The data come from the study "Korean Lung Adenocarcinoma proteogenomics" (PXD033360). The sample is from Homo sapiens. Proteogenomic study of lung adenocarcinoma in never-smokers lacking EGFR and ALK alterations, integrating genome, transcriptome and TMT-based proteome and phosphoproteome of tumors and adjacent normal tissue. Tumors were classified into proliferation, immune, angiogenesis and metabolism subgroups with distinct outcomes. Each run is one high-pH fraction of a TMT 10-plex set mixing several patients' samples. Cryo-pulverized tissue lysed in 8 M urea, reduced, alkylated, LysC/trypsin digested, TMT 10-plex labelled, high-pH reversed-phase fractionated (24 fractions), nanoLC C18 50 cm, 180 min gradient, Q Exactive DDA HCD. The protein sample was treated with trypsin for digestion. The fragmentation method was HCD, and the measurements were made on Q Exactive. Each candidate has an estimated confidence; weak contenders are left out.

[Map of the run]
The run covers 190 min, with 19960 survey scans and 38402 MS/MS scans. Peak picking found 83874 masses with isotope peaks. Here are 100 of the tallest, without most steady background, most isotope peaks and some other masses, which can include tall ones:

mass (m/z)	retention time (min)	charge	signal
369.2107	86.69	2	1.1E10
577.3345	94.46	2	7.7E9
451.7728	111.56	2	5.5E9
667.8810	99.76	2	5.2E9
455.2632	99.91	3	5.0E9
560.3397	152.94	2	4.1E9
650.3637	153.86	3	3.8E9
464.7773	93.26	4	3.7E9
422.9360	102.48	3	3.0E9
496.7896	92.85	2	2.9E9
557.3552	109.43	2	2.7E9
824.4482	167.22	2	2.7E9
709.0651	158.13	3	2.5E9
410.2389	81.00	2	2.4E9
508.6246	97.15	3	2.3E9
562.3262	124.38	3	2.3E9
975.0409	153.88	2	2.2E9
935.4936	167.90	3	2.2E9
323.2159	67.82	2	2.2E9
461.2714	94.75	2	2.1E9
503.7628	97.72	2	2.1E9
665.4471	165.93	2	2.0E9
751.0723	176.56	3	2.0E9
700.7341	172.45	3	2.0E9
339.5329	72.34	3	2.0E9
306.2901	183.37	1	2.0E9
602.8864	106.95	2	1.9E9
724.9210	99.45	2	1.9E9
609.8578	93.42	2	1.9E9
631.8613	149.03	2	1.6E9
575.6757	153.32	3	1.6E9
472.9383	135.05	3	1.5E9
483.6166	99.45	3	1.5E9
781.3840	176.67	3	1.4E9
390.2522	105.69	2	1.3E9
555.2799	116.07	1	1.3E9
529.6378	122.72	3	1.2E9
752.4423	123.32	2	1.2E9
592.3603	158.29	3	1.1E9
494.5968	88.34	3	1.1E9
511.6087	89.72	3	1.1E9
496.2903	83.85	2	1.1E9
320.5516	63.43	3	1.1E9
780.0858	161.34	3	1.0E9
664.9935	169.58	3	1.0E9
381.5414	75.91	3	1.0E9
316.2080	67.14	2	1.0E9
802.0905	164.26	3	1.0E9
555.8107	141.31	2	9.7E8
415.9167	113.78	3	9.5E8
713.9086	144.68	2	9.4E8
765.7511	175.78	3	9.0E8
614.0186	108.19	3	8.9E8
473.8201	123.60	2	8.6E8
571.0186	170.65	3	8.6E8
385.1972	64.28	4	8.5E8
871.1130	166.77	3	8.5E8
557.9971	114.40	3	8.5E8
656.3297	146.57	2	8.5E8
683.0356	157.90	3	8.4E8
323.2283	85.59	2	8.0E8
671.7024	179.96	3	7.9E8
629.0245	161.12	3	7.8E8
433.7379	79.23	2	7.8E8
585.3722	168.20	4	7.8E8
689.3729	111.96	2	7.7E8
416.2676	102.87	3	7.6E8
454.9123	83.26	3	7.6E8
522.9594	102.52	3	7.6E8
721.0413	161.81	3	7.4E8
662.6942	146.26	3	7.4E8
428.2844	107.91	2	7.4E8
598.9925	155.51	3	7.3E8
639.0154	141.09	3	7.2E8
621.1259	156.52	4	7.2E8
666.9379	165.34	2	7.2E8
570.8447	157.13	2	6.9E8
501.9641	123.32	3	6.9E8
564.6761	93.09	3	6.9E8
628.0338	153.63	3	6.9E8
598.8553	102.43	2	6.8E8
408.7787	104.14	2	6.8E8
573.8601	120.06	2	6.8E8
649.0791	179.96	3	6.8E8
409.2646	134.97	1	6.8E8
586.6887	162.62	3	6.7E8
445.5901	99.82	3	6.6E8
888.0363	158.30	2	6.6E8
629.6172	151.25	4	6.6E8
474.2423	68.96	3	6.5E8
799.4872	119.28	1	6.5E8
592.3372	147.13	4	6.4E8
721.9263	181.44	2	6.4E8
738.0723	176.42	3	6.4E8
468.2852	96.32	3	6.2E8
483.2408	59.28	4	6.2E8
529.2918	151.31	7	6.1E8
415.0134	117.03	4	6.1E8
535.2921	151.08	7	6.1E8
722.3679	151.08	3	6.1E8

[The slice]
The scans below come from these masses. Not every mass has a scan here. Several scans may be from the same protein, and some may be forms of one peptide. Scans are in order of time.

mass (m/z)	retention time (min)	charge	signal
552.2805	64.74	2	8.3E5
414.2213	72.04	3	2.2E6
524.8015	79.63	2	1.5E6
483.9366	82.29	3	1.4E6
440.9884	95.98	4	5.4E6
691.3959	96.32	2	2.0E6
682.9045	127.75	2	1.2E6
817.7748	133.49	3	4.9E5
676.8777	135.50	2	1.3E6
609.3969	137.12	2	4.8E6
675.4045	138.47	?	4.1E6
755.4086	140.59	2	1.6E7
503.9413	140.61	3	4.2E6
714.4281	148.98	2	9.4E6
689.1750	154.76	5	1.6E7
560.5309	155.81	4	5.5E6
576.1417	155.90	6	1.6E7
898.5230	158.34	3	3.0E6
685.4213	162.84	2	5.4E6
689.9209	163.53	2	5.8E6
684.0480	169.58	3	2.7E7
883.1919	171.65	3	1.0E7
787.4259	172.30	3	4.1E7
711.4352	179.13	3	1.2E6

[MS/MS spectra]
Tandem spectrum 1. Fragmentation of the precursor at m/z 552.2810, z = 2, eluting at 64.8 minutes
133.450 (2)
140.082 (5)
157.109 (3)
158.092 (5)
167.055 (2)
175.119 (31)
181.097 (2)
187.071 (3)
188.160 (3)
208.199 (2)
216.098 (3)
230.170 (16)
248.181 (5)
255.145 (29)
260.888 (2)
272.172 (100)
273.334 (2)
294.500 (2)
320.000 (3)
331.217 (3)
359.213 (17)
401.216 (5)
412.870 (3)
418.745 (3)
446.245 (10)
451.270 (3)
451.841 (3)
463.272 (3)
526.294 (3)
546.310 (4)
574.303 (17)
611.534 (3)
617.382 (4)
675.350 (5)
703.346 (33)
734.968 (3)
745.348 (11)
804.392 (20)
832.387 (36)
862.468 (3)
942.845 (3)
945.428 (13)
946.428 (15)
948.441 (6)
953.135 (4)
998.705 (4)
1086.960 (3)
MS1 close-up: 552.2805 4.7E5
Top hit: [+229.1629]-ESQEEPR
ID confidence: confident, 99%
From: Epidermal growth factor receptor kinase substrate 8-like protein 2 (EPS8L2, Q9H6S3)
Ions assigned: {"y1": 175.119, "y2": 272.172, "y3": 401.216, "y6": 745.348, "b1": 359.213, "b2": 446.245, "b3": 574.303, "b4": 703.346, "b5": 832.387, "y1-H2O": 157.109, "y1-NH3": 158.092, "y2-NH3": 255.145, "a1": 331.217, "a3": 546.310, "a4": 675.350, "a5": 804.392, "SQ internal": 216.098, "cleaved tag": 230.170}

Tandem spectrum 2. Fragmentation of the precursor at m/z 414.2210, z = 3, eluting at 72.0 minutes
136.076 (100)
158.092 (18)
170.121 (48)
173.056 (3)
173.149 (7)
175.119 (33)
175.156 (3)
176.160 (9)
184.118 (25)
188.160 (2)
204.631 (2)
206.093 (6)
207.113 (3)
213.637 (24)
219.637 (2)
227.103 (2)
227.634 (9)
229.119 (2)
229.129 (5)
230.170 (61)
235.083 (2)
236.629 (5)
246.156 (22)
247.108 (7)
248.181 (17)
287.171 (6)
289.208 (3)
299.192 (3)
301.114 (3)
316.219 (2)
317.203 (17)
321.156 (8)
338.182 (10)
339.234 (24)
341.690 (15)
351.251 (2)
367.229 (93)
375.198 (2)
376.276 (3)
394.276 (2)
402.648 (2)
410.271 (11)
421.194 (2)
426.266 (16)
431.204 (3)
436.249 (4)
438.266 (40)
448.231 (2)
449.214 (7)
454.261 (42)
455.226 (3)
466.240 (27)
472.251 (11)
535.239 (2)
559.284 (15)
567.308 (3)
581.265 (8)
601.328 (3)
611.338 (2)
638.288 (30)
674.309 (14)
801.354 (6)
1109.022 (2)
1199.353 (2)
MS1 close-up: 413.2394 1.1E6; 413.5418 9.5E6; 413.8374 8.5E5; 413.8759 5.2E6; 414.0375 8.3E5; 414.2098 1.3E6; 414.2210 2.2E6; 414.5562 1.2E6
Top hit: [+229.1629]-SHLDSPEAR
ID confidence: confident, 99%
From: RNA-binding protein 42 (RBM42, Q9BTD8)
Ions assigned: {"y1": 175.119, "y2": 246.156, "y3": 375.198, "y4": 472.251, "y4++": 236.629, "y5": 559.284, "y6": 674.309, "b1": 317.203, "b2": 454.261, "b2++": 227.634, "b4++": 341.690, "y1-NH3": 158.092, "y2-NH3": 229.129, "y4-NH3": 455.226, "b2-H2O": 436.249, "a1": 289.208, "a2": 426.266, "cleaved tag": 230.170}
Probable second peptide in the scan: [+229.1629]-HAYGDQYR, 3+, precursor 413.54. Ions: y2 338.182, b2 438.266, y3 466.240, y4 581.265, b3 601.328, y5 638.288, y6 801.354

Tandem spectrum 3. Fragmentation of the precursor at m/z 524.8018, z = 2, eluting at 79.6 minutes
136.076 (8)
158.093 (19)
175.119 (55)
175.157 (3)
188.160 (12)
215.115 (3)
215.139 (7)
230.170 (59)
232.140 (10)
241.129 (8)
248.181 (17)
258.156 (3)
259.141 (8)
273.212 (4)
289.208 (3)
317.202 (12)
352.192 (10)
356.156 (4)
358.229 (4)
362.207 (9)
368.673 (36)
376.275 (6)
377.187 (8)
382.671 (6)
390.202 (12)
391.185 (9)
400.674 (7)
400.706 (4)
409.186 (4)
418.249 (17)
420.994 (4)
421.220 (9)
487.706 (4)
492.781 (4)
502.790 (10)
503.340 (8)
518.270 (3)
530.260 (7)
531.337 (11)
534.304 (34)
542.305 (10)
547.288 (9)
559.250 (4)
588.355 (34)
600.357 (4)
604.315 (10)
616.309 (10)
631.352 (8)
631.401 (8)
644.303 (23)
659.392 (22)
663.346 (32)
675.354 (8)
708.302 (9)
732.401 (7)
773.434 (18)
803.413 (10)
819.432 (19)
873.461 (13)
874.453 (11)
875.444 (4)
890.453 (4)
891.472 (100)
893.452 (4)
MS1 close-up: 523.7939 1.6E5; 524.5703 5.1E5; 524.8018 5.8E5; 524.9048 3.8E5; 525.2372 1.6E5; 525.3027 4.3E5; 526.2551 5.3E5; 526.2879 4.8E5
Top hit: [+229.1629]-STLGANTR
ID confidence: confident, 99%
From: UDP-glucuronosyltransferase 2A3 (UGT2A3, Q6UWM9)
Ions assigned: {"y1": 175.119, "y5": 518.270, "y6": 631.352, "y7": 732.401, "b1": 317.202, "b2": 418.249, "b3": 531.337, "b4": 588.355, "b5": 659.392, "b6": 773.434, "y1-NH3": 158.093, "y2-H2O": 258.156, "y2-NH3": 259.141, "a1": 289.208, "a3": 503.340, "a5": 631.401, "cleaved tag": 230.170}

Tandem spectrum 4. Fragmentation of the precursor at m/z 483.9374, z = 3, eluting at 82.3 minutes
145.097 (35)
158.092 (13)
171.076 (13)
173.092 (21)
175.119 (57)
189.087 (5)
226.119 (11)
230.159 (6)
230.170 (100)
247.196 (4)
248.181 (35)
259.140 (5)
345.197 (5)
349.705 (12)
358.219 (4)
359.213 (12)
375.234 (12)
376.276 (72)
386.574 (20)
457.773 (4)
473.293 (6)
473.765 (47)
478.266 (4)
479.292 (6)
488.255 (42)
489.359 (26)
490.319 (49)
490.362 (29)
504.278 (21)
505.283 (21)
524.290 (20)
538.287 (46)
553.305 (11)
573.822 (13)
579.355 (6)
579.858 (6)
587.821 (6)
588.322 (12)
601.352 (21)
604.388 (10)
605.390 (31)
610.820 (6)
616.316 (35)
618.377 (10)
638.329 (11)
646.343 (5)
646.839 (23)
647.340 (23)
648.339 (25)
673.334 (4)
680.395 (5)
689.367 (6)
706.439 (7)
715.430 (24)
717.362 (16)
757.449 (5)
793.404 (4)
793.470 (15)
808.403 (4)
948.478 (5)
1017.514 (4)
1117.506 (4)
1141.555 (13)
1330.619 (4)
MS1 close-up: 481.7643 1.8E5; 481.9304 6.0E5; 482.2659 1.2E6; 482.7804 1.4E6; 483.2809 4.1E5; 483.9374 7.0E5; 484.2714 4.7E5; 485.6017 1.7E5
Top hit: [+229.1629]-DK[+229.1629]EDEVTR
ID confidence: fairly confident, 95%
From: Lysine-specific demethylase 5A (KDM5A, P29375)
Ions assigned: {"y1": 175.119, "y3": 375.234, "y4": 504.278, "y7++": 553.305, "b1": 345.197, "b4++": 473.765, "b5++": 538.287, "b6++": 587.821, "y1-NH3": 158.092, "y2-NH3": 259.140, "cleaved tag": 230.170}

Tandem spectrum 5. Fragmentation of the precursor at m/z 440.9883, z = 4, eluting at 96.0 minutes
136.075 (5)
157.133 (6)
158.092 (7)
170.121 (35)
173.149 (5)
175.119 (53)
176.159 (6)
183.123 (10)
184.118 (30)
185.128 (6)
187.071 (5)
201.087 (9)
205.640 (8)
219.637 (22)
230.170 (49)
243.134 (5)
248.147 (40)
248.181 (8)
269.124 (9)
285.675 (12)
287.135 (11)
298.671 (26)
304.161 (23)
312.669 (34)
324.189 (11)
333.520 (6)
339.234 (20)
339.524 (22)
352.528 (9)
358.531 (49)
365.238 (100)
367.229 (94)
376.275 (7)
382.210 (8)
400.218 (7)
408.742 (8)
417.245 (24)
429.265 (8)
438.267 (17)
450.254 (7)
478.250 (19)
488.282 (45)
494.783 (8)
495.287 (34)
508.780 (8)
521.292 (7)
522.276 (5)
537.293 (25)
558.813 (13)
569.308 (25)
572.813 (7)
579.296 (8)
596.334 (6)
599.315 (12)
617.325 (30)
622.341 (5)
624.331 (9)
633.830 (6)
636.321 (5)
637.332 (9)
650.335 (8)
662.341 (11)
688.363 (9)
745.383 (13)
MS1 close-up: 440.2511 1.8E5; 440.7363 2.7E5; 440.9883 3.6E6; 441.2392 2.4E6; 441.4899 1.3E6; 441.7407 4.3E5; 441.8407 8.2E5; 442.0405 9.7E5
Top hit: [+229.1629]-HAGTPLYLGATAGM[+15.9949]R
ID confidence: fairly confident, 90%
From: Ectonucleoside triphosphate diphosphohydrolase 2 (ENTPD2, Q9Y5L3)
Ions assigned: {"y1": 175.119, "y12++": 633.830, "y13++": 662.341, "b1": 367.229, "b1++": 184.118, "b2": 438.267, "b2++": 219.637, "b3": 495.287, "b3++": 248.147, "b4": 596.334, "b4++": 298.671, "y1-NH3": 158.092, "a1": 339.234, "Y immonium": 136.075, "cleaved tag": 230.170}

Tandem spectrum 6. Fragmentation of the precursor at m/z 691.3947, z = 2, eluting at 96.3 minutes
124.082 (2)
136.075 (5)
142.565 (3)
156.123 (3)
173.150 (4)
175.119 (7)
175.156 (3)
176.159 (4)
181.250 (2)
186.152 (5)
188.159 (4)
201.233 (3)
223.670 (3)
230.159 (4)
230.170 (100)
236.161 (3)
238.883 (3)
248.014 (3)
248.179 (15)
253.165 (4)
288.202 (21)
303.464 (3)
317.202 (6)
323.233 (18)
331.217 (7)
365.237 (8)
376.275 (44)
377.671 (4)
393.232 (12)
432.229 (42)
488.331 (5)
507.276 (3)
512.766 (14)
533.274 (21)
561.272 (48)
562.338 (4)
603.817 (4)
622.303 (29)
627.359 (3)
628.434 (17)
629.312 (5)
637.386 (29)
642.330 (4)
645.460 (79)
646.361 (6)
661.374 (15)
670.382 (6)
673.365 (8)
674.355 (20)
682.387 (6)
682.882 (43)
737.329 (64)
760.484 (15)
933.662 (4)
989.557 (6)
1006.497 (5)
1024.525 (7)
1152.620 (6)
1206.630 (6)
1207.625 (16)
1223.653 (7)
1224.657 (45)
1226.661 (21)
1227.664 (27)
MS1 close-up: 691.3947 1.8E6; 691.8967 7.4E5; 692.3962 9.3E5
Top hit: [+229.1629]-YNDDIRK[+229.1629]
ID confidence: fairly confident, 95%
From: Mitochondrial fission 1 protein (FIS1, Q9Y3D6)
Ions assigned: {"y1": 376.275, "y3": 645.460, "y4": 760.484, "y6": 989.557, "b1": 393.232, "b2": 507.276, "b3": 622.303, "b4": 737.329, "y3-NH3": 628.434, "a1": 365.237, "prec-H2O++": 682.387, "prec-NH3++": 682.882, "Y immonium": 136.075, "cleaved tag": 230.170}

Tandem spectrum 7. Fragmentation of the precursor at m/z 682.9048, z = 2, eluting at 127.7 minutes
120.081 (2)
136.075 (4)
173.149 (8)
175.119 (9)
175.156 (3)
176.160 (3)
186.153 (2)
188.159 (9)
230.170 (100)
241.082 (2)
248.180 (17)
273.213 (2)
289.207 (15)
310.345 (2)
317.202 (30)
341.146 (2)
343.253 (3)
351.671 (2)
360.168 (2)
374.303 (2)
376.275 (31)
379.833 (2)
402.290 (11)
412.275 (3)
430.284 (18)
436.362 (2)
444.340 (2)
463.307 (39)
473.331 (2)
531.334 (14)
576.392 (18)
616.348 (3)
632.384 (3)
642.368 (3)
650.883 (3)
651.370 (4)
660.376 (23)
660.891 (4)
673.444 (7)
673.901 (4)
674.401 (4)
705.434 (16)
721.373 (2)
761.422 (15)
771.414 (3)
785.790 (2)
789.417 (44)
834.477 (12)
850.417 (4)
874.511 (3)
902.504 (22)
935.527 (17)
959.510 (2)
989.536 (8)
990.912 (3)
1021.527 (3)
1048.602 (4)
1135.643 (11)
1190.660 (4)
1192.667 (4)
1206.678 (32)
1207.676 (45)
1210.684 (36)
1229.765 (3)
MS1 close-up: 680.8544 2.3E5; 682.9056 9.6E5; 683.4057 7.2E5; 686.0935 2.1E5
Top hit: [+229.1629]-SLTEELSK[+229.1629]
ID confidence: leaning, 70%
Also possible: [+229.1629]-SLTELESK[+229.1629] (doubtful, 5%)
Ions assigned under the best match: {"y1": 376.275, "y2": 463.307, "y3": 576.392, "y4": 705.434, "y5": 834.477, "y6": 935.527, "y7": 1048.602, "b1": 317.202, "b2": 430.284, "b3": 531.334, "b4": 660.376, "b5": 789.417, "b6": 902.504, "b7": 989.536, "b2-H2O": 412.275, "b4-H2O": 642.368, "b5-H2O": 771.414, "a1": 289.207, "a2": 402.290, "a4": 632.384, "a5": 761.422, "a6": 874.511, "prec-H2O++": 673.901, "cleaved tag": 230.170, "prec-H2O++ isotope": 674.401}

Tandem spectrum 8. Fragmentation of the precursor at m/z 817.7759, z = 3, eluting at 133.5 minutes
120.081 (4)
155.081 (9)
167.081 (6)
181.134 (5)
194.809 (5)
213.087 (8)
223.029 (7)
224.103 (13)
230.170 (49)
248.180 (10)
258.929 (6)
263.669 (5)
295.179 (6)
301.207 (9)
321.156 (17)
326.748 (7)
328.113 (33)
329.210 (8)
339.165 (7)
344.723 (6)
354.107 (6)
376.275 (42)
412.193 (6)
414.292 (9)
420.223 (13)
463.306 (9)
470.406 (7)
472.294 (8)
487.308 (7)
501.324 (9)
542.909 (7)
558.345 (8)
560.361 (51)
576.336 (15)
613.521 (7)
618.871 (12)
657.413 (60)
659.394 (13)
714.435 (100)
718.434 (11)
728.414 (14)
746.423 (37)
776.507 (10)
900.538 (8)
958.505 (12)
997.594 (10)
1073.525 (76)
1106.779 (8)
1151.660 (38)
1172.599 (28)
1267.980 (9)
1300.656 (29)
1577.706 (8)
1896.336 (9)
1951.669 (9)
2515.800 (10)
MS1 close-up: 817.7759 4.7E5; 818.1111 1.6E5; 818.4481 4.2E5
Top hit: [+229.1629]-ALSGTSPDDVQPGPSVGPPSK[+229.1629]
ID confidence: confident, 99%
From: Nitric oxide synthase-interacting protein (NOSIP, Q9Y314)
Ions assigned: {"y1": 376.275, "y2": 463.306, "y3": 560.361, "y4": 657.413, "y4++": 329.210, "y5": 714.435, "y7": 900.538, "y8": 997.594, "y10": 1151.660, "y10++": 576.336, "b1": 301.207, "b2": 414.292, "b3": 501.324, "b4": 558.345, "b5": 659.394, "b6": 746.423, "b8": 958.505, "b9": 1073.525, "b10": 1172.599, "b11": 1300.656, "b6-H2O": 728.414, "a6": 718.434, "PG internal": 155.081, "PD internal": 213.087, "PDD internal": 328.113, "PGPS internal": 339.165, "cleaved tag": 230.170}

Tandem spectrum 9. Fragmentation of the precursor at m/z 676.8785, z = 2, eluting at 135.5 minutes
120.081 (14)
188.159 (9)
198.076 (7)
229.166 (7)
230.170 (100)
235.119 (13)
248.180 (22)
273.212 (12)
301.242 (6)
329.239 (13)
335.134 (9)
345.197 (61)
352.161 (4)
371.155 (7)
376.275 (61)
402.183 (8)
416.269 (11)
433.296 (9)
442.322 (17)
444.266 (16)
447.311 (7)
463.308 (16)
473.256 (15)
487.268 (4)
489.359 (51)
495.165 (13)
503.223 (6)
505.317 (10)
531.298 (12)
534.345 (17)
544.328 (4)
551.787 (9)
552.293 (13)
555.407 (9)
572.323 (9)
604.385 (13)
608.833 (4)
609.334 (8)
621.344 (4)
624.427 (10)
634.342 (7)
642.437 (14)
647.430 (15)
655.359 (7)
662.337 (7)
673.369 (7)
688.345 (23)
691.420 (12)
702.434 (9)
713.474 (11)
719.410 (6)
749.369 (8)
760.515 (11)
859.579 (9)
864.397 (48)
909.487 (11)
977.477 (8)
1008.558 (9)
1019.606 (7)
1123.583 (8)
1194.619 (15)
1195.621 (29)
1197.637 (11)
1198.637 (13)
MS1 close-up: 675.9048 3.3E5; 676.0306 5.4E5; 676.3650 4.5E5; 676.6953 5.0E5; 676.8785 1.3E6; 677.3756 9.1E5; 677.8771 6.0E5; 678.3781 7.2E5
Top hit: [+229.1629]-DVSMSDLK[+229.1629]
ID confidence: confident, 99%
From: Exocyst complex component 6B (EXOC6B, Q9Y2D4)
Ions assigned: {"y1": 376.275, "y2": 489.359, "y3": 604.385, "y4": 691.420, "y6": 909.487, "y7": 1008.558, "b1": 345.197, "b2": 444.266, "b3": 531.298, "b4": 662.337, "b5": 749.369, "b6": 864.397, "b7": 977.477, "a2": 416.269, "a4": 634.342, "cleaved tag": 230.170}

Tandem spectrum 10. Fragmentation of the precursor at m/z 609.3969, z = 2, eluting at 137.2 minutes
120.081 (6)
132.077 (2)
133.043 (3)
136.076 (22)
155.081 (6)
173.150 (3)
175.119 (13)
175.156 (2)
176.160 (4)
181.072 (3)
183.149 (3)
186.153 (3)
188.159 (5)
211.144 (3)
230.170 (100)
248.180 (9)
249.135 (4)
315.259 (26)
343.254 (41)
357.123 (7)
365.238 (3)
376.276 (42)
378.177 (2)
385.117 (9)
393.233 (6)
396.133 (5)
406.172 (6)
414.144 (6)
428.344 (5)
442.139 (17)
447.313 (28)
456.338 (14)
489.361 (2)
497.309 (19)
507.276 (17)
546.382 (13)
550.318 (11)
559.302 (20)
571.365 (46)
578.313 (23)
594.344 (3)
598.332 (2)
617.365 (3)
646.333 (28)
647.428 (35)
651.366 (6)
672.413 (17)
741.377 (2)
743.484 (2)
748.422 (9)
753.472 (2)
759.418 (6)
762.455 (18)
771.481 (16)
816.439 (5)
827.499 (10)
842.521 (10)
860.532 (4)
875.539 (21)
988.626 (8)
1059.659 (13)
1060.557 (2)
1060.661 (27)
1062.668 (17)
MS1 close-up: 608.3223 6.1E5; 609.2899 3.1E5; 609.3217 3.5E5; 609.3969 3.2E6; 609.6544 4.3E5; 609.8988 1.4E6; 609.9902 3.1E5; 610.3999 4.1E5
Top hit: [+229.1629]-LIDTVAK[+229.1629]
ID confidence: confident, 99%
From: Exocyst complex component 6B (EXOC6B, Q9Y2D4)
Ions assigned: {"y1": 376.276, "y2": 447.313, "y3": 546.382, "y4": 647.428, "y5": 762.455, "y6": 875.539, "b1": 343.254, "b2": 456.338, "b3": 571.365, "b4": 672.413, "b5": 771.481, "b6": 842.521, "b5-H2O": 753.472, "a1": 315.259, "a2": 428.344, "a5": 743.484, "cleaved tag": 230.170}

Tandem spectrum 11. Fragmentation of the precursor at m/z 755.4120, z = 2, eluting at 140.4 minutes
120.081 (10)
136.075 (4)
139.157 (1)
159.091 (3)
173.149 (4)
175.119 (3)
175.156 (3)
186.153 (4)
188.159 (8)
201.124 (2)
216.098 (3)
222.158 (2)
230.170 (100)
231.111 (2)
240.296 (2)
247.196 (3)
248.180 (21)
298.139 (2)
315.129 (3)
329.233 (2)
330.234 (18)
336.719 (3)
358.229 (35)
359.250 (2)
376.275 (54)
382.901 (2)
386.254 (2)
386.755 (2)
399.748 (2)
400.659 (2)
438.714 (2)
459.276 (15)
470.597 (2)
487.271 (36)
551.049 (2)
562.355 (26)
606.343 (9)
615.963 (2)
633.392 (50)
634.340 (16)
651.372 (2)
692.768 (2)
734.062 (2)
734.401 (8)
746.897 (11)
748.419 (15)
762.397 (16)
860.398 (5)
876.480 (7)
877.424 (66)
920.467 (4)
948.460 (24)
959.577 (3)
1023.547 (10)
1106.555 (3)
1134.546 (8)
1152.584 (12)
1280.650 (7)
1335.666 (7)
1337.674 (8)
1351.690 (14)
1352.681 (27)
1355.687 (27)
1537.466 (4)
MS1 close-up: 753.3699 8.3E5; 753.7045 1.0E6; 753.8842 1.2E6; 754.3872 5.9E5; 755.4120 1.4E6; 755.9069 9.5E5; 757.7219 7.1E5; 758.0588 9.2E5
Top hit: [+229.1629]-QEFQDAWK[+229.1629]
ID confidence: confident, 99%
From: NADPH oxidase 2 (CYBB, P04839)
Ions assigned: {"y1": 376.275, "y2": 562.355, "y3": 633.392, "y4": 748.419, "y5": 876.480, "y6": 1023.547, "y7": 1152.584, "b1": 358.229, "b2": 487.271, "b3": 634.340, "b4": 762.397, "b5": 877.424, "b6": 948.460, "b7": 1134.546, "y1-NH3": 359.250, "b5-NH3": 860.398, "a1": 330.234, "a2": 459.276, "a3": 606.343, "a4": 734.401, "a6": 920.467, "prec-NH3++": 746.897, "QDA internal": 315.129, "F immonium": 120.081, "W immonium": 159.091, "cleaved tag": 230.170}

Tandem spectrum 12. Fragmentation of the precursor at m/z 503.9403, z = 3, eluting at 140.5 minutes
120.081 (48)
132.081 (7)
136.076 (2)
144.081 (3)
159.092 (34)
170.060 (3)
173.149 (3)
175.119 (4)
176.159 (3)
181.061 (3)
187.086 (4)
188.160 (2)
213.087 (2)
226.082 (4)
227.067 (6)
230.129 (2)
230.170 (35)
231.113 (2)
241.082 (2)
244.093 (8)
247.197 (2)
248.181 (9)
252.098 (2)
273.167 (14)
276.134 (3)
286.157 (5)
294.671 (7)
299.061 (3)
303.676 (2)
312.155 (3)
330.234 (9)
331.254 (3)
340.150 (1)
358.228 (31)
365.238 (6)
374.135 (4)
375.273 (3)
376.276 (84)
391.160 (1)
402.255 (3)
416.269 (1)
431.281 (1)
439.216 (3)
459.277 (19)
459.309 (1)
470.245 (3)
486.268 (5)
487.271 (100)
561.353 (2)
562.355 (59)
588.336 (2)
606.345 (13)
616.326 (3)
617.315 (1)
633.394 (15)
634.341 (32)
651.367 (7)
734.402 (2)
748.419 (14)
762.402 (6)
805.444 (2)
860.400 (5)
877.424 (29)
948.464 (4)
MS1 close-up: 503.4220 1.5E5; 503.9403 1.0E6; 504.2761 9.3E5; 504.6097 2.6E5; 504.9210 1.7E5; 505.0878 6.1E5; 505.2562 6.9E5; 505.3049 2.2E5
The same neutral mass as scan 11, at another charge and at about the same time. Recurring here: that scan's b3, b4, b5, b6, y1, y2, y3 and y4.
Top hit: [+229.1629]-QEFQDAWK[+229.1629]
ID confidence: confident, 99%
From: NADPH oxidase 2 (CYBB, P04839)
Ions assigned: {"y1": 376.276, "y2": 562.355, "y3": 633.394, "y4": 748.419, "b1": 358.228, "b2": 487.271, "b3": 634.341, "b4": 762.402, "b5": 877.424, "b6": 948.464, "y2-NH3++": 273.167, "b2-NH3": 470.245, "b3-H2O": 616.326, "b3-NH3": 617.315, "b5-NH3": 860.400, "a1": 330.234, "a2": 459.277, "a3": 606.345, "a4": 734.402, "QD internal": 244.093, "FQ internal": 276.134, "FQD internal": 391.160, "F immonium": 120.081, "W immonium": 159.092, "cleaved tag": 230.170}

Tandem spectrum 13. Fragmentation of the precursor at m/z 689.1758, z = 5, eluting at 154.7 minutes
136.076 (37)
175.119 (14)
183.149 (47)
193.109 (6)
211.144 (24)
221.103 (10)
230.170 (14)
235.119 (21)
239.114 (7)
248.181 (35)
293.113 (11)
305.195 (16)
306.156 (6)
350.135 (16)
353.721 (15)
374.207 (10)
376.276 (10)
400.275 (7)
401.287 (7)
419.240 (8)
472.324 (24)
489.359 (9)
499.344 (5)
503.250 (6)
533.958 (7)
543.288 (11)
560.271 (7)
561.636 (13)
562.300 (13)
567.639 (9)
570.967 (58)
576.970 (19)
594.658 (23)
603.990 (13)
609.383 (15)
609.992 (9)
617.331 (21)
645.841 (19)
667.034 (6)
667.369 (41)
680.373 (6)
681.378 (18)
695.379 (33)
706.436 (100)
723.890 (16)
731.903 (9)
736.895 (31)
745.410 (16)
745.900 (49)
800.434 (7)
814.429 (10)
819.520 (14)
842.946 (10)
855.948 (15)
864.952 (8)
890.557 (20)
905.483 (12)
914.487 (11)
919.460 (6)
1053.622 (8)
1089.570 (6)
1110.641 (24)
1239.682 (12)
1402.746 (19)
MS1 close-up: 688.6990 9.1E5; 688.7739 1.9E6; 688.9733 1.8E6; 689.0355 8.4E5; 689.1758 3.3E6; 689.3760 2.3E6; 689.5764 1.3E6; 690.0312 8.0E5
Top hit: [+229.1629]-TTGIVM[+15.9949]DSGDGVTHIVPIYEGYALPHAILR isolated at M+1
ID confidence: fairly confident, 85%
Also possible: [+229.1629]-TTGIVMDSGDGVTHIVP[+15.9949]IYEGYALPHAILR isolated at M+1 (doubtful, 5%)
From: Beta-actin-like protein 2 (ACTBL2, Q562R1)
Ions assigned under the best match: {"y1": 175.119, "y3": 401.287, "y4": 472.324, "y5": 609.383, "y5++": 305.195, "y6": 706.436, "y6++": 353.721, "y7": 819.520, "y8": 890.557, "y9": 1053.622, "y10": 1110.641, "y11": 1239.682, "y12": 1402.746, "b29+++": 1089.570, "PHA internal": 306.156, "YEG internal": 350.135, "PIY internal": 374.207, "ALPH internal": 419.240, "PIYE internal": 503.250, "PIYEG internal": 560.271, "Y immonium": 136.076, "cleaved tag": 230.170}

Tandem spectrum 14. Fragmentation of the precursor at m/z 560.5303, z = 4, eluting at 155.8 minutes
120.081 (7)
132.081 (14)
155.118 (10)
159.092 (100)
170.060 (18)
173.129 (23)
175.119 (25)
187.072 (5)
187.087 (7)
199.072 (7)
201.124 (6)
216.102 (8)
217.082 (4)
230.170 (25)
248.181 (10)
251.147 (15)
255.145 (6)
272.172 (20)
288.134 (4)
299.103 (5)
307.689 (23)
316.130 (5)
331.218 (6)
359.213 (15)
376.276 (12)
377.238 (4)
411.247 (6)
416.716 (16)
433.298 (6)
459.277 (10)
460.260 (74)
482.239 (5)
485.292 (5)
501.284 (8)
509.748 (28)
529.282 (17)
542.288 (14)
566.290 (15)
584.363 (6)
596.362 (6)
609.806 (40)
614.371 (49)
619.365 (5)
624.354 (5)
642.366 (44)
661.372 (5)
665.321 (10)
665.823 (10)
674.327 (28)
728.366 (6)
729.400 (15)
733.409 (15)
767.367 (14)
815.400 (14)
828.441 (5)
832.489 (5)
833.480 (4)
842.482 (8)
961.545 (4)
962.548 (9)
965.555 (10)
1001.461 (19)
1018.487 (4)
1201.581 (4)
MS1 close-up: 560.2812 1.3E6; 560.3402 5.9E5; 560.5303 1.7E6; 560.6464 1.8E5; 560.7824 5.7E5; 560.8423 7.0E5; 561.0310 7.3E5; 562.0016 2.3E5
Top hit: [+229.1629]-EM[+15.9949]SLWESLGESWMRPR
ID confidence: fairly confident, 90%
From: Epidermal growth factor receptor kinase substrate 8-like protein 2 (EPS8L2, Q9H6S3)
Ions assigned: {"y1": 175.119, "y2": 272.172, "y6++": 416.716, "y8": 1018.487, "y8++": 509.748, "y9++": 566.290, "y10++": 609.806, "y11++": 674.327, "y12++": 767.367, "b1": 359.213, "y2-NH3": 255.145, "y3-NH3": 411.247, "y4-NH3": 542.288, "y5-NH3": 728.366, "y6-NH3": 815.400, "y8-NH3": 1001.461, "y10-NH3": 1201.581, "y11-H2O++": 665.321, "b3-CH4SO": 529.282, "b4-CH4SO": 642.366, "b5-CH4SO": 828.441, "a1": 331.218, "SL-CO internal": 173.129, "GE internal": 187.072, "ES-H2O internal": 199.072, "SL internal": 201.124, "ES internal": 217.082, "WE-CO internal": 288.134, "WE internal": 316.130, "W immonium": 159.092, "cleaved tag": 230.170, "y11-H2O++ isotope": 665.823}

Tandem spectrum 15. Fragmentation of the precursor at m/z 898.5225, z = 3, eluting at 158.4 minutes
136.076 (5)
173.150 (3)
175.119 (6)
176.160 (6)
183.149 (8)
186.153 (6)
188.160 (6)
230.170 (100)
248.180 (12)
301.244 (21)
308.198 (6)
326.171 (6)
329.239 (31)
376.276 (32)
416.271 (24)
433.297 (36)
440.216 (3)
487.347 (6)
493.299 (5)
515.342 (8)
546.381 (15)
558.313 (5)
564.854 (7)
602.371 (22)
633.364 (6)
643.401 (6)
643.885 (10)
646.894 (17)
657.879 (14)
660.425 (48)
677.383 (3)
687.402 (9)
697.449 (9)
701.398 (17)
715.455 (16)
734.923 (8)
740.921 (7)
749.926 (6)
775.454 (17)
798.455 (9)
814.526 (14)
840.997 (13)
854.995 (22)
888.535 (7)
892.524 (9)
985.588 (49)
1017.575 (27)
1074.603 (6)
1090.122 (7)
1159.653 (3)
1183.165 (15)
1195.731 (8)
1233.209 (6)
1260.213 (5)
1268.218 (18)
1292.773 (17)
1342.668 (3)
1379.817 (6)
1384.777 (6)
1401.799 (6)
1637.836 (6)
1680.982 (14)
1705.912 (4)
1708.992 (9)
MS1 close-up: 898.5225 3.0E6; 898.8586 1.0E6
Top hit: [+229.1629]-VSVSIVGTRGESPPLPLDNLGK[+229.1629]
ID confidence: confident, 99%
From: Polyunsaturated fatty acid lipoxygenase ALOX15B (ALOX15B, O15296)
Ions assigned: {"y1": 376.276, "y2": 433.297, "y3": 546.381, "y4": 660.425, "y5": 775.454, "y6": 888.535, "y7": 985.588, "y7++": 493.299, "y9": 1195.731, "y10": 1292.773, "y10++": 646.894, "y11": 1379.817, "y19++": 1090.122, "y21++": 1183.165, "b1": 329.239, "b2": 416.271, "b3": 515.342, "b4": 602.371, "b5": 715.455, "b6": 814.526, "b9++": 564.854, "b11++": 657.879, "b12": 1401.799, "b12++": 701.398, "b13++": 749.926, "b14++": 798.455, "b15": 1708.992, "b15++": 854.995, "b18++": 1017.575, "b19++": 1074.603, "b21++": 1159.653, "y4-NH3": 643.401, "b5-H2O": 697.449, "b12-NH3": 1384.777, "b13-H2O++": 740.921, "a1": 301.244, "a3": 487.347, "a15": 1680.982, "prec-H2O+++": 892.524, "PPL internal": 308.198, "PLD internal": 326.171, "PLDN internal": 440.216, "PPLPLD internal": 633.364, "cleaved tag": 230.170}

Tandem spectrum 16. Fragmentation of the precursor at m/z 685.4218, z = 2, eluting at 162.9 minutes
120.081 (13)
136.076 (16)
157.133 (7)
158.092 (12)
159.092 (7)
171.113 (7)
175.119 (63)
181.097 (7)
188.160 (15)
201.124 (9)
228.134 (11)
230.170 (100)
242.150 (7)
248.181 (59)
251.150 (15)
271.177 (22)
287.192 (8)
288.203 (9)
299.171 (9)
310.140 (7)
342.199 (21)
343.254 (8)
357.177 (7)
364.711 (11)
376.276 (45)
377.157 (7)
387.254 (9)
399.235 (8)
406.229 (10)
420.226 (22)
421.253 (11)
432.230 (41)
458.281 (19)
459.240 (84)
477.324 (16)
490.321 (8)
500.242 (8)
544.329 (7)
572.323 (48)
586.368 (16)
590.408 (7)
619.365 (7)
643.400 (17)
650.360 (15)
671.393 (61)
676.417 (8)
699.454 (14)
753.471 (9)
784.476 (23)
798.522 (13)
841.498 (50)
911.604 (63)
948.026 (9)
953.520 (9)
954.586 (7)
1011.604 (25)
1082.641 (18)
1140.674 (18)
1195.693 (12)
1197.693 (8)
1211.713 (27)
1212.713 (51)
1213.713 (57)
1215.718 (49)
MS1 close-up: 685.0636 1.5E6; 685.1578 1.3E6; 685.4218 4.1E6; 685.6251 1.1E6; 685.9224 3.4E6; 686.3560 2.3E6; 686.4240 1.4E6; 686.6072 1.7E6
Top hit: [+229.1629]-GGDLVLGLGALR
ID confidence: confident, 99%
From: Intermediate conductance calcium-activated potassium channel protein 4 (KCNN4, O15554)
Ions assigned: {"y1": 175.119, "y2": 288.203, "y6": 586.368, "y7": 699.454, "y8": 798.522, "y9": 911.604, "b1": 287.192, "b3": 459.240, "b4": 572.323, "b5": 671.393, "b6": 784.476, "b7": 841.498, "b8": 954.586, "b9": 1011.604, "b10": 1082.641, "y1-NH3": 158.092, "y2-NH3": 271.177, "y4-NH3": 399.235, "a4": 544.329, "a5": 643.400, "prec-H2O++": 676.417, "GLG internal": 228.134, "LGA internal": 242.150, "GLGA internal": 299.171, "cleaved tag": 230.170}

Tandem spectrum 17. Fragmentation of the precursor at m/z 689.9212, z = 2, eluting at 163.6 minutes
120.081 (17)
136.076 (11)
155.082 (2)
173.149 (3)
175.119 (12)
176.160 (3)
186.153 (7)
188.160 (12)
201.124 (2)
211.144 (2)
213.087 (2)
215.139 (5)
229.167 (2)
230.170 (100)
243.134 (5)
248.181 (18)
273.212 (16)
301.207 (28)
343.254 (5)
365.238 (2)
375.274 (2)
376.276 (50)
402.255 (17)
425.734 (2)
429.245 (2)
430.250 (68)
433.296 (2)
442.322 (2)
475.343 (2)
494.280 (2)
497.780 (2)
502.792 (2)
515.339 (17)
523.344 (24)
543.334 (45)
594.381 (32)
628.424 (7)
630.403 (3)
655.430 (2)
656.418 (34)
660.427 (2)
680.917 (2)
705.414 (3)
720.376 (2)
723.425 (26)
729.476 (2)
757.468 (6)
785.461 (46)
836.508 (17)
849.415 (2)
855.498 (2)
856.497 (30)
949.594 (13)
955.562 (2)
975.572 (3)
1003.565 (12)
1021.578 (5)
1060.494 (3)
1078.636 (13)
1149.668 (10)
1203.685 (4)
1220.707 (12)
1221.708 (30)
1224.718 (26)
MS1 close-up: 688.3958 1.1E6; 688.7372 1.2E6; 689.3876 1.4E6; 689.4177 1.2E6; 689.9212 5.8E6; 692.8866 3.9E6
Top hit: [+229.1629]-AELLEAFK[+229.1629]
ID confidence: confident, 99%
From: BLOC-2 complex member HPS3 (HPS3, Q969F9)
Ions assigned: {"y1": 376.276, "y2": 523.344, "y3": 594.381, "y4": 723.425, "y5": 836.508, "y6": 949.594, "y7": 1078.636, "b1": 301.207, "b2": 430.250, "b3": 543.334, "b4": 656.418, "b5": 785.461, "b6": 856.497, "b7": 1003.565, "y4-H2O": 705.414, "a1": 273.212, "a2": 402.255, "a3": 515.339, "a4": 628.424, "a5": 757.468, "a7": 975.572, "prec-H2O++": 680.917, "EL-CO internal": 215.139, "EL internal": 243.134, "F immonium": 120.081, "cleaved tag": 230.170}

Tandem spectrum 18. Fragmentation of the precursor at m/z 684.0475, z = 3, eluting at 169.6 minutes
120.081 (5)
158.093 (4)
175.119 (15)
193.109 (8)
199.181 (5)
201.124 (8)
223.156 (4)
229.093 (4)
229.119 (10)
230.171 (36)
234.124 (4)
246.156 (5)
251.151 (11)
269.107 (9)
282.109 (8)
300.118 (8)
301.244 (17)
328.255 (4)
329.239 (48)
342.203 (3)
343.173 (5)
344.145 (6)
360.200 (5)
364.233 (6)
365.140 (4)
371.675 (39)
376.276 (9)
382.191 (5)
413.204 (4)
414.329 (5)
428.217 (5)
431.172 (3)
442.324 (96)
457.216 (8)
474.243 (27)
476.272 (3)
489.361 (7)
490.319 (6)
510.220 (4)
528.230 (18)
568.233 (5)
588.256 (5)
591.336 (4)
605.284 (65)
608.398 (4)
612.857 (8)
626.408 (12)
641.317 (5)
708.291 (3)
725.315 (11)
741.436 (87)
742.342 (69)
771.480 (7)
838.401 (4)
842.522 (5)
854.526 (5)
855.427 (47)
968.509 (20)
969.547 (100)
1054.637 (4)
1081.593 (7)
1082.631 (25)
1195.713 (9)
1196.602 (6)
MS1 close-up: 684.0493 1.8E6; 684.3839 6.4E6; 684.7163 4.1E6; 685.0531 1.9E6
Top hit: [+229.1629]-VLPSDLDLLLHMNNAR
ID confidence: confident, 99%
From: Protein THEM6 (THEM6, Q8WUY1)
Ions assigned: {"y1": 175.119, "y2": 246.156, "y3": 360.200, "y4": 474.243, "y5": 605.284, "y6": 742.342, "y6++": 371.675, "y7": 855.427, "y7++": 428.217, "y8": 968.509, "y9": 1081.593, "b1": 329.239, "b2": 442.324, "b4": 626.408, "b5": 741.436, "b6": 854.526, "b7": 969.547, "b8": 1082.631, "b9": 1195.713, "y1-NH3": 158.093, "y3-NH3": 343.173, "y4-NH3": 457.216, "y5-NH3": 588.256, "y6-NH3": 725.315, "y7-NH3": 838.401, "b4-H2O": 608.398, "a1": 301.244, "a2": 414.329, "a8": 1054.637, "DL-CO internal": 201.124, "LH-CO internal": 223.156, "NN internal": 229.093, "DL internal": 229.119, "LH internal": 251.151, "HM internal": 269.107, "PSD-H2O internal": 282.109, "PSD internal": 300.118, "LDL internal": 342.203, "DLD internal": 344.145, "LLH internal": 364.233, "LHM internal": 382.191, "LPSD internal": 413.204, "MNNA internal": 431.172, "PSDLD internal": 528.230, "PSDLDL internal": 641.317, "cleaved tag": 230.171}

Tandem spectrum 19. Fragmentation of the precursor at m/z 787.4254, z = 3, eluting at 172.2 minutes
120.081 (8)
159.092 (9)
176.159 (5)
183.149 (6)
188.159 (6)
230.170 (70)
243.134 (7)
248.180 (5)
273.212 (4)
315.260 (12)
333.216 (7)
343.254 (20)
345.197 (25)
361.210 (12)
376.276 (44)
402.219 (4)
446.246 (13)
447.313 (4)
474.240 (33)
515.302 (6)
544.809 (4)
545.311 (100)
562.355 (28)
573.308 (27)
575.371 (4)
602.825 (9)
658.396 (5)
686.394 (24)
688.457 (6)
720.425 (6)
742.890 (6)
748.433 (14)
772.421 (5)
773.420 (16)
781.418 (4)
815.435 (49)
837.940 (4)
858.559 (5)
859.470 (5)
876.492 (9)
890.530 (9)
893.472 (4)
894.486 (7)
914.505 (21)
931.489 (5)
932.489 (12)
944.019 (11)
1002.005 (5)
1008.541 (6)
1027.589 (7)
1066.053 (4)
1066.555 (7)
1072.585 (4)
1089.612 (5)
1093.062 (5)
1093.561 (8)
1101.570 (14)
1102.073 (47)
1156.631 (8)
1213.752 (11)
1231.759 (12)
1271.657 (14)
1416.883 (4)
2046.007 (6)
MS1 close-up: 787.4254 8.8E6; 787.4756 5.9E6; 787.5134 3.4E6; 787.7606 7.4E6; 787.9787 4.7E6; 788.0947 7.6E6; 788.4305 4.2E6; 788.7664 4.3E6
Top hit: [+229.1629]-DEVLEVLEDGRQWWK[+229.1629]
ID confidence: confident, 99%
From: Epidermal growth factor receptor kinase substrate 8-like protein 2 (EPS8L2, Q9H6S3)
Ions assigned: {"y1": 376.276, "y2": 562.355, "y3": 748.433, "y4": 876.492, "y6": 1089.612, "y6++": 545.311, "y7++": 602.825, "y10++": 773.420, "y11++": 837.940, "y12++": 894.486, "y13++": 944.019, "y14++": 1008.541, "b1": 345.197, "b2": 474.240, "b3": 573.308, "b4": 686.394, "b5": 815.435, "b6": 914.505, "b7": 1027.589, "b8": 1156.631, "b9": 1271.657, "b11++": 742.890, "y4-NH3": 859.470, "y6-NH3": 1072.585, "a2": 446.246, "a4": 658.396, "prec-H2O+++": 781.418, "LE internal": 243.134, "W immonium": 159.092, "cleaved tag": 230.170}

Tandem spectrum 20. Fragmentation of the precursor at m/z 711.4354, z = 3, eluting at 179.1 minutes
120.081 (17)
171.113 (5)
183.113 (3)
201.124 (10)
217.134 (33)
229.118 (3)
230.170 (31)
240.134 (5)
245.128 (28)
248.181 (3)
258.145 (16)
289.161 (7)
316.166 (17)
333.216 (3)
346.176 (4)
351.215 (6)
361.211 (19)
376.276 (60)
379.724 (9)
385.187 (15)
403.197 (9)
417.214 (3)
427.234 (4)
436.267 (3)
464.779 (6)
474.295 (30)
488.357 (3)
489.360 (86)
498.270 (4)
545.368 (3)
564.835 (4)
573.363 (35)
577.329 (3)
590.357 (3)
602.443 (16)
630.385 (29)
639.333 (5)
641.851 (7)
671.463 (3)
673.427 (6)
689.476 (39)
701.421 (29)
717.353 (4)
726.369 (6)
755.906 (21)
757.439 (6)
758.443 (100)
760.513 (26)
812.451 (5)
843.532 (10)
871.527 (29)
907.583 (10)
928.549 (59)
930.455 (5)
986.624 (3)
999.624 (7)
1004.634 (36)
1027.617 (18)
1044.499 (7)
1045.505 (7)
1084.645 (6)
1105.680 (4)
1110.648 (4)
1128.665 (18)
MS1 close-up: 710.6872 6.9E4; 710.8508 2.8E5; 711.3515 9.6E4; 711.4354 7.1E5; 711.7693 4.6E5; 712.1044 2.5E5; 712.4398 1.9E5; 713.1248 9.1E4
Top hit: [+229.1629]-MLVGAGIGVTPFASILK[+229.1629]
ID confidence: confident, 99%
From: NADPH oxidase 2 (CYBB, P04839)
Ions assigned: {"y1": 376.276, "y2": 489.360, "y3": 602.443, "y4": 689.476, "y5": 760.513, "y6": 907.583, "y7": 1004.634, "y8": 1105.680, "b1": 361.211, "b2": 474.295, "b3": 573.363, "b4": 630.385, "b5": 701.421, "b6": 758.443, "b7": 871.527, "b8": 928.549, "b9": 1027.617, "b10": 1128.665, "y4-H2O": 671.463, "y7-H2O": 986.624, "b10-H2O": 1110.648, "a1": 333.216, "a3": 545.368, "a5": 673.427, "a7": 843.532, "a9": 999.624, "GI internal": 171.113, "VT-H2O internal": 183.113, "VT internal": 201.124, "PF-CO internal": 217.134, "GVT-H2O internal": 240.134, "PF internal": 245.128, "GVT internal": 258.145, "PFA internal": 316.166, "TPF internal": 346.176, "PFAS internal": 403.197, "TPFA internal": 417.214, "F immonium": 120.081, "cleaved tag": 230.170}

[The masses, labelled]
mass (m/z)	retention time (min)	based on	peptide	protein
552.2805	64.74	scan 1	[+229.1629]-ESQEEPR	EPS8L2
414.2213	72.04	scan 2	[+229.1629]-SHLDSPEAR	RBM42
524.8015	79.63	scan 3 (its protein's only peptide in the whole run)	[+229.1629]-STLGANTR	UGT2A3 (rests on one peptide)
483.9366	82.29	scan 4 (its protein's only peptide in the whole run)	[+229.1629]-DK[+229.1629]EDEVTR	KDM5A (rests on one peptide)
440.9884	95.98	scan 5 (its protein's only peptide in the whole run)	[+229.1629]-HAGTPLYLGATAGM[+15.9949]R	ENTPD2 (rests on one peptide)
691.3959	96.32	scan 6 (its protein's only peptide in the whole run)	[+229.1629]-YNDDIRK[+229.1629]	FIS1 (rests on one peptide)
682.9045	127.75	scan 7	[+229.1629]-SLTEELSK[+229.1629] (uncertain)	-
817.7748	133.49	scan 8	[+229.1629]-ALSGTSPDDVQPGPSVGPPSK[+229.1629]	NOSIP
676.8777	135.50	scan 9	[+229.1629]-DVSMSDLK[+229.1629]	EXOC6B
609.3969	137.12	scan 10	[+229.1629]-LIDTVAK[+229.1629]	EXOC6B
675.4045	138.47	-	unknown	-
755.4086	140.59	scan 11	[+229.1629]-QEFQDAWK[+229.1629]	CYBB
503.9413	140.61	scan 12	[+229.1629]-QEFQDAWK[+229.1629]	CYBB
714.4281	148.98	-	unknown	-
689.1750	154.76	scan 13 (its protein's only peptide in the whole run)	[+229.1629]-TTGIVM[+15.9949]DSGDGVTHIVPIYEGYALPHAILR isolated at M+1 (site uncertain)	ACTBL2 (rests on one peptide)
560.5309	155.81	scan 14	[+229.1629]-EM[+15.9949]SLWESLGESWMRPR	EPS8L2
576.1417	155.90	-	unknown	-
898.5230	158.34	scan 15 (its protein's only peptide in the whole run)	[+229.1629]-VSVSIVGTRGESPPLPLDNLGK[+229.1629]	ALOX15B (rests on one peptide)
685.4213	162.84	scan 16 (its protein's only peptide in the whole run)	[+229.1629]-GGDLVLGLGALR	KCNN4 (rests on one peptide)
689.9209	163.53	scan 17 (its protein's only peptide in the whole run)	[+229.1629]-AELLEAFK[+229.1629]	HPS3 (rests on one peptide)
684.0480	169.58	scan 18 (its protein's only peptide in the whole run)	[+229.1629]-VLPSDLDLLLHMNNAR	THEM6 (rests on one peptide)
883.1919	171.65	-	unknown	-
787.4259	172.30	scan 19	[+229.1629]-DEVLEVLEDGRQWWK[+229.1629]	EPS8L2
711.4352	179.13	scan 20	[+229.1629]-MLVGAGIGVTPFASILK[+229.1629]	CYBB

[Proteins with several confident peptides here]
- Scans 1, 14 and 19: 3 peptides of Epidermal growth factor receptor kinase substrate 8-like protein 2 (EPS8L2, Q9H6S3). These scans cover residues 239-245, 388-403 and 516-530 of its 715 residues.
- Scans 9 and 10: 2 peptides of Exocyst complex component 6B (EXOC6B, Q9Y2D4). These scans cover residues 196-203 and 794-800 of its 811 residues.
- Scans 11, 12 and 20: 2 peptides of NADPH oxidase 2 (CYBB, P04839). These scans cover residues 374-381 and 405-421 of its 570 residues.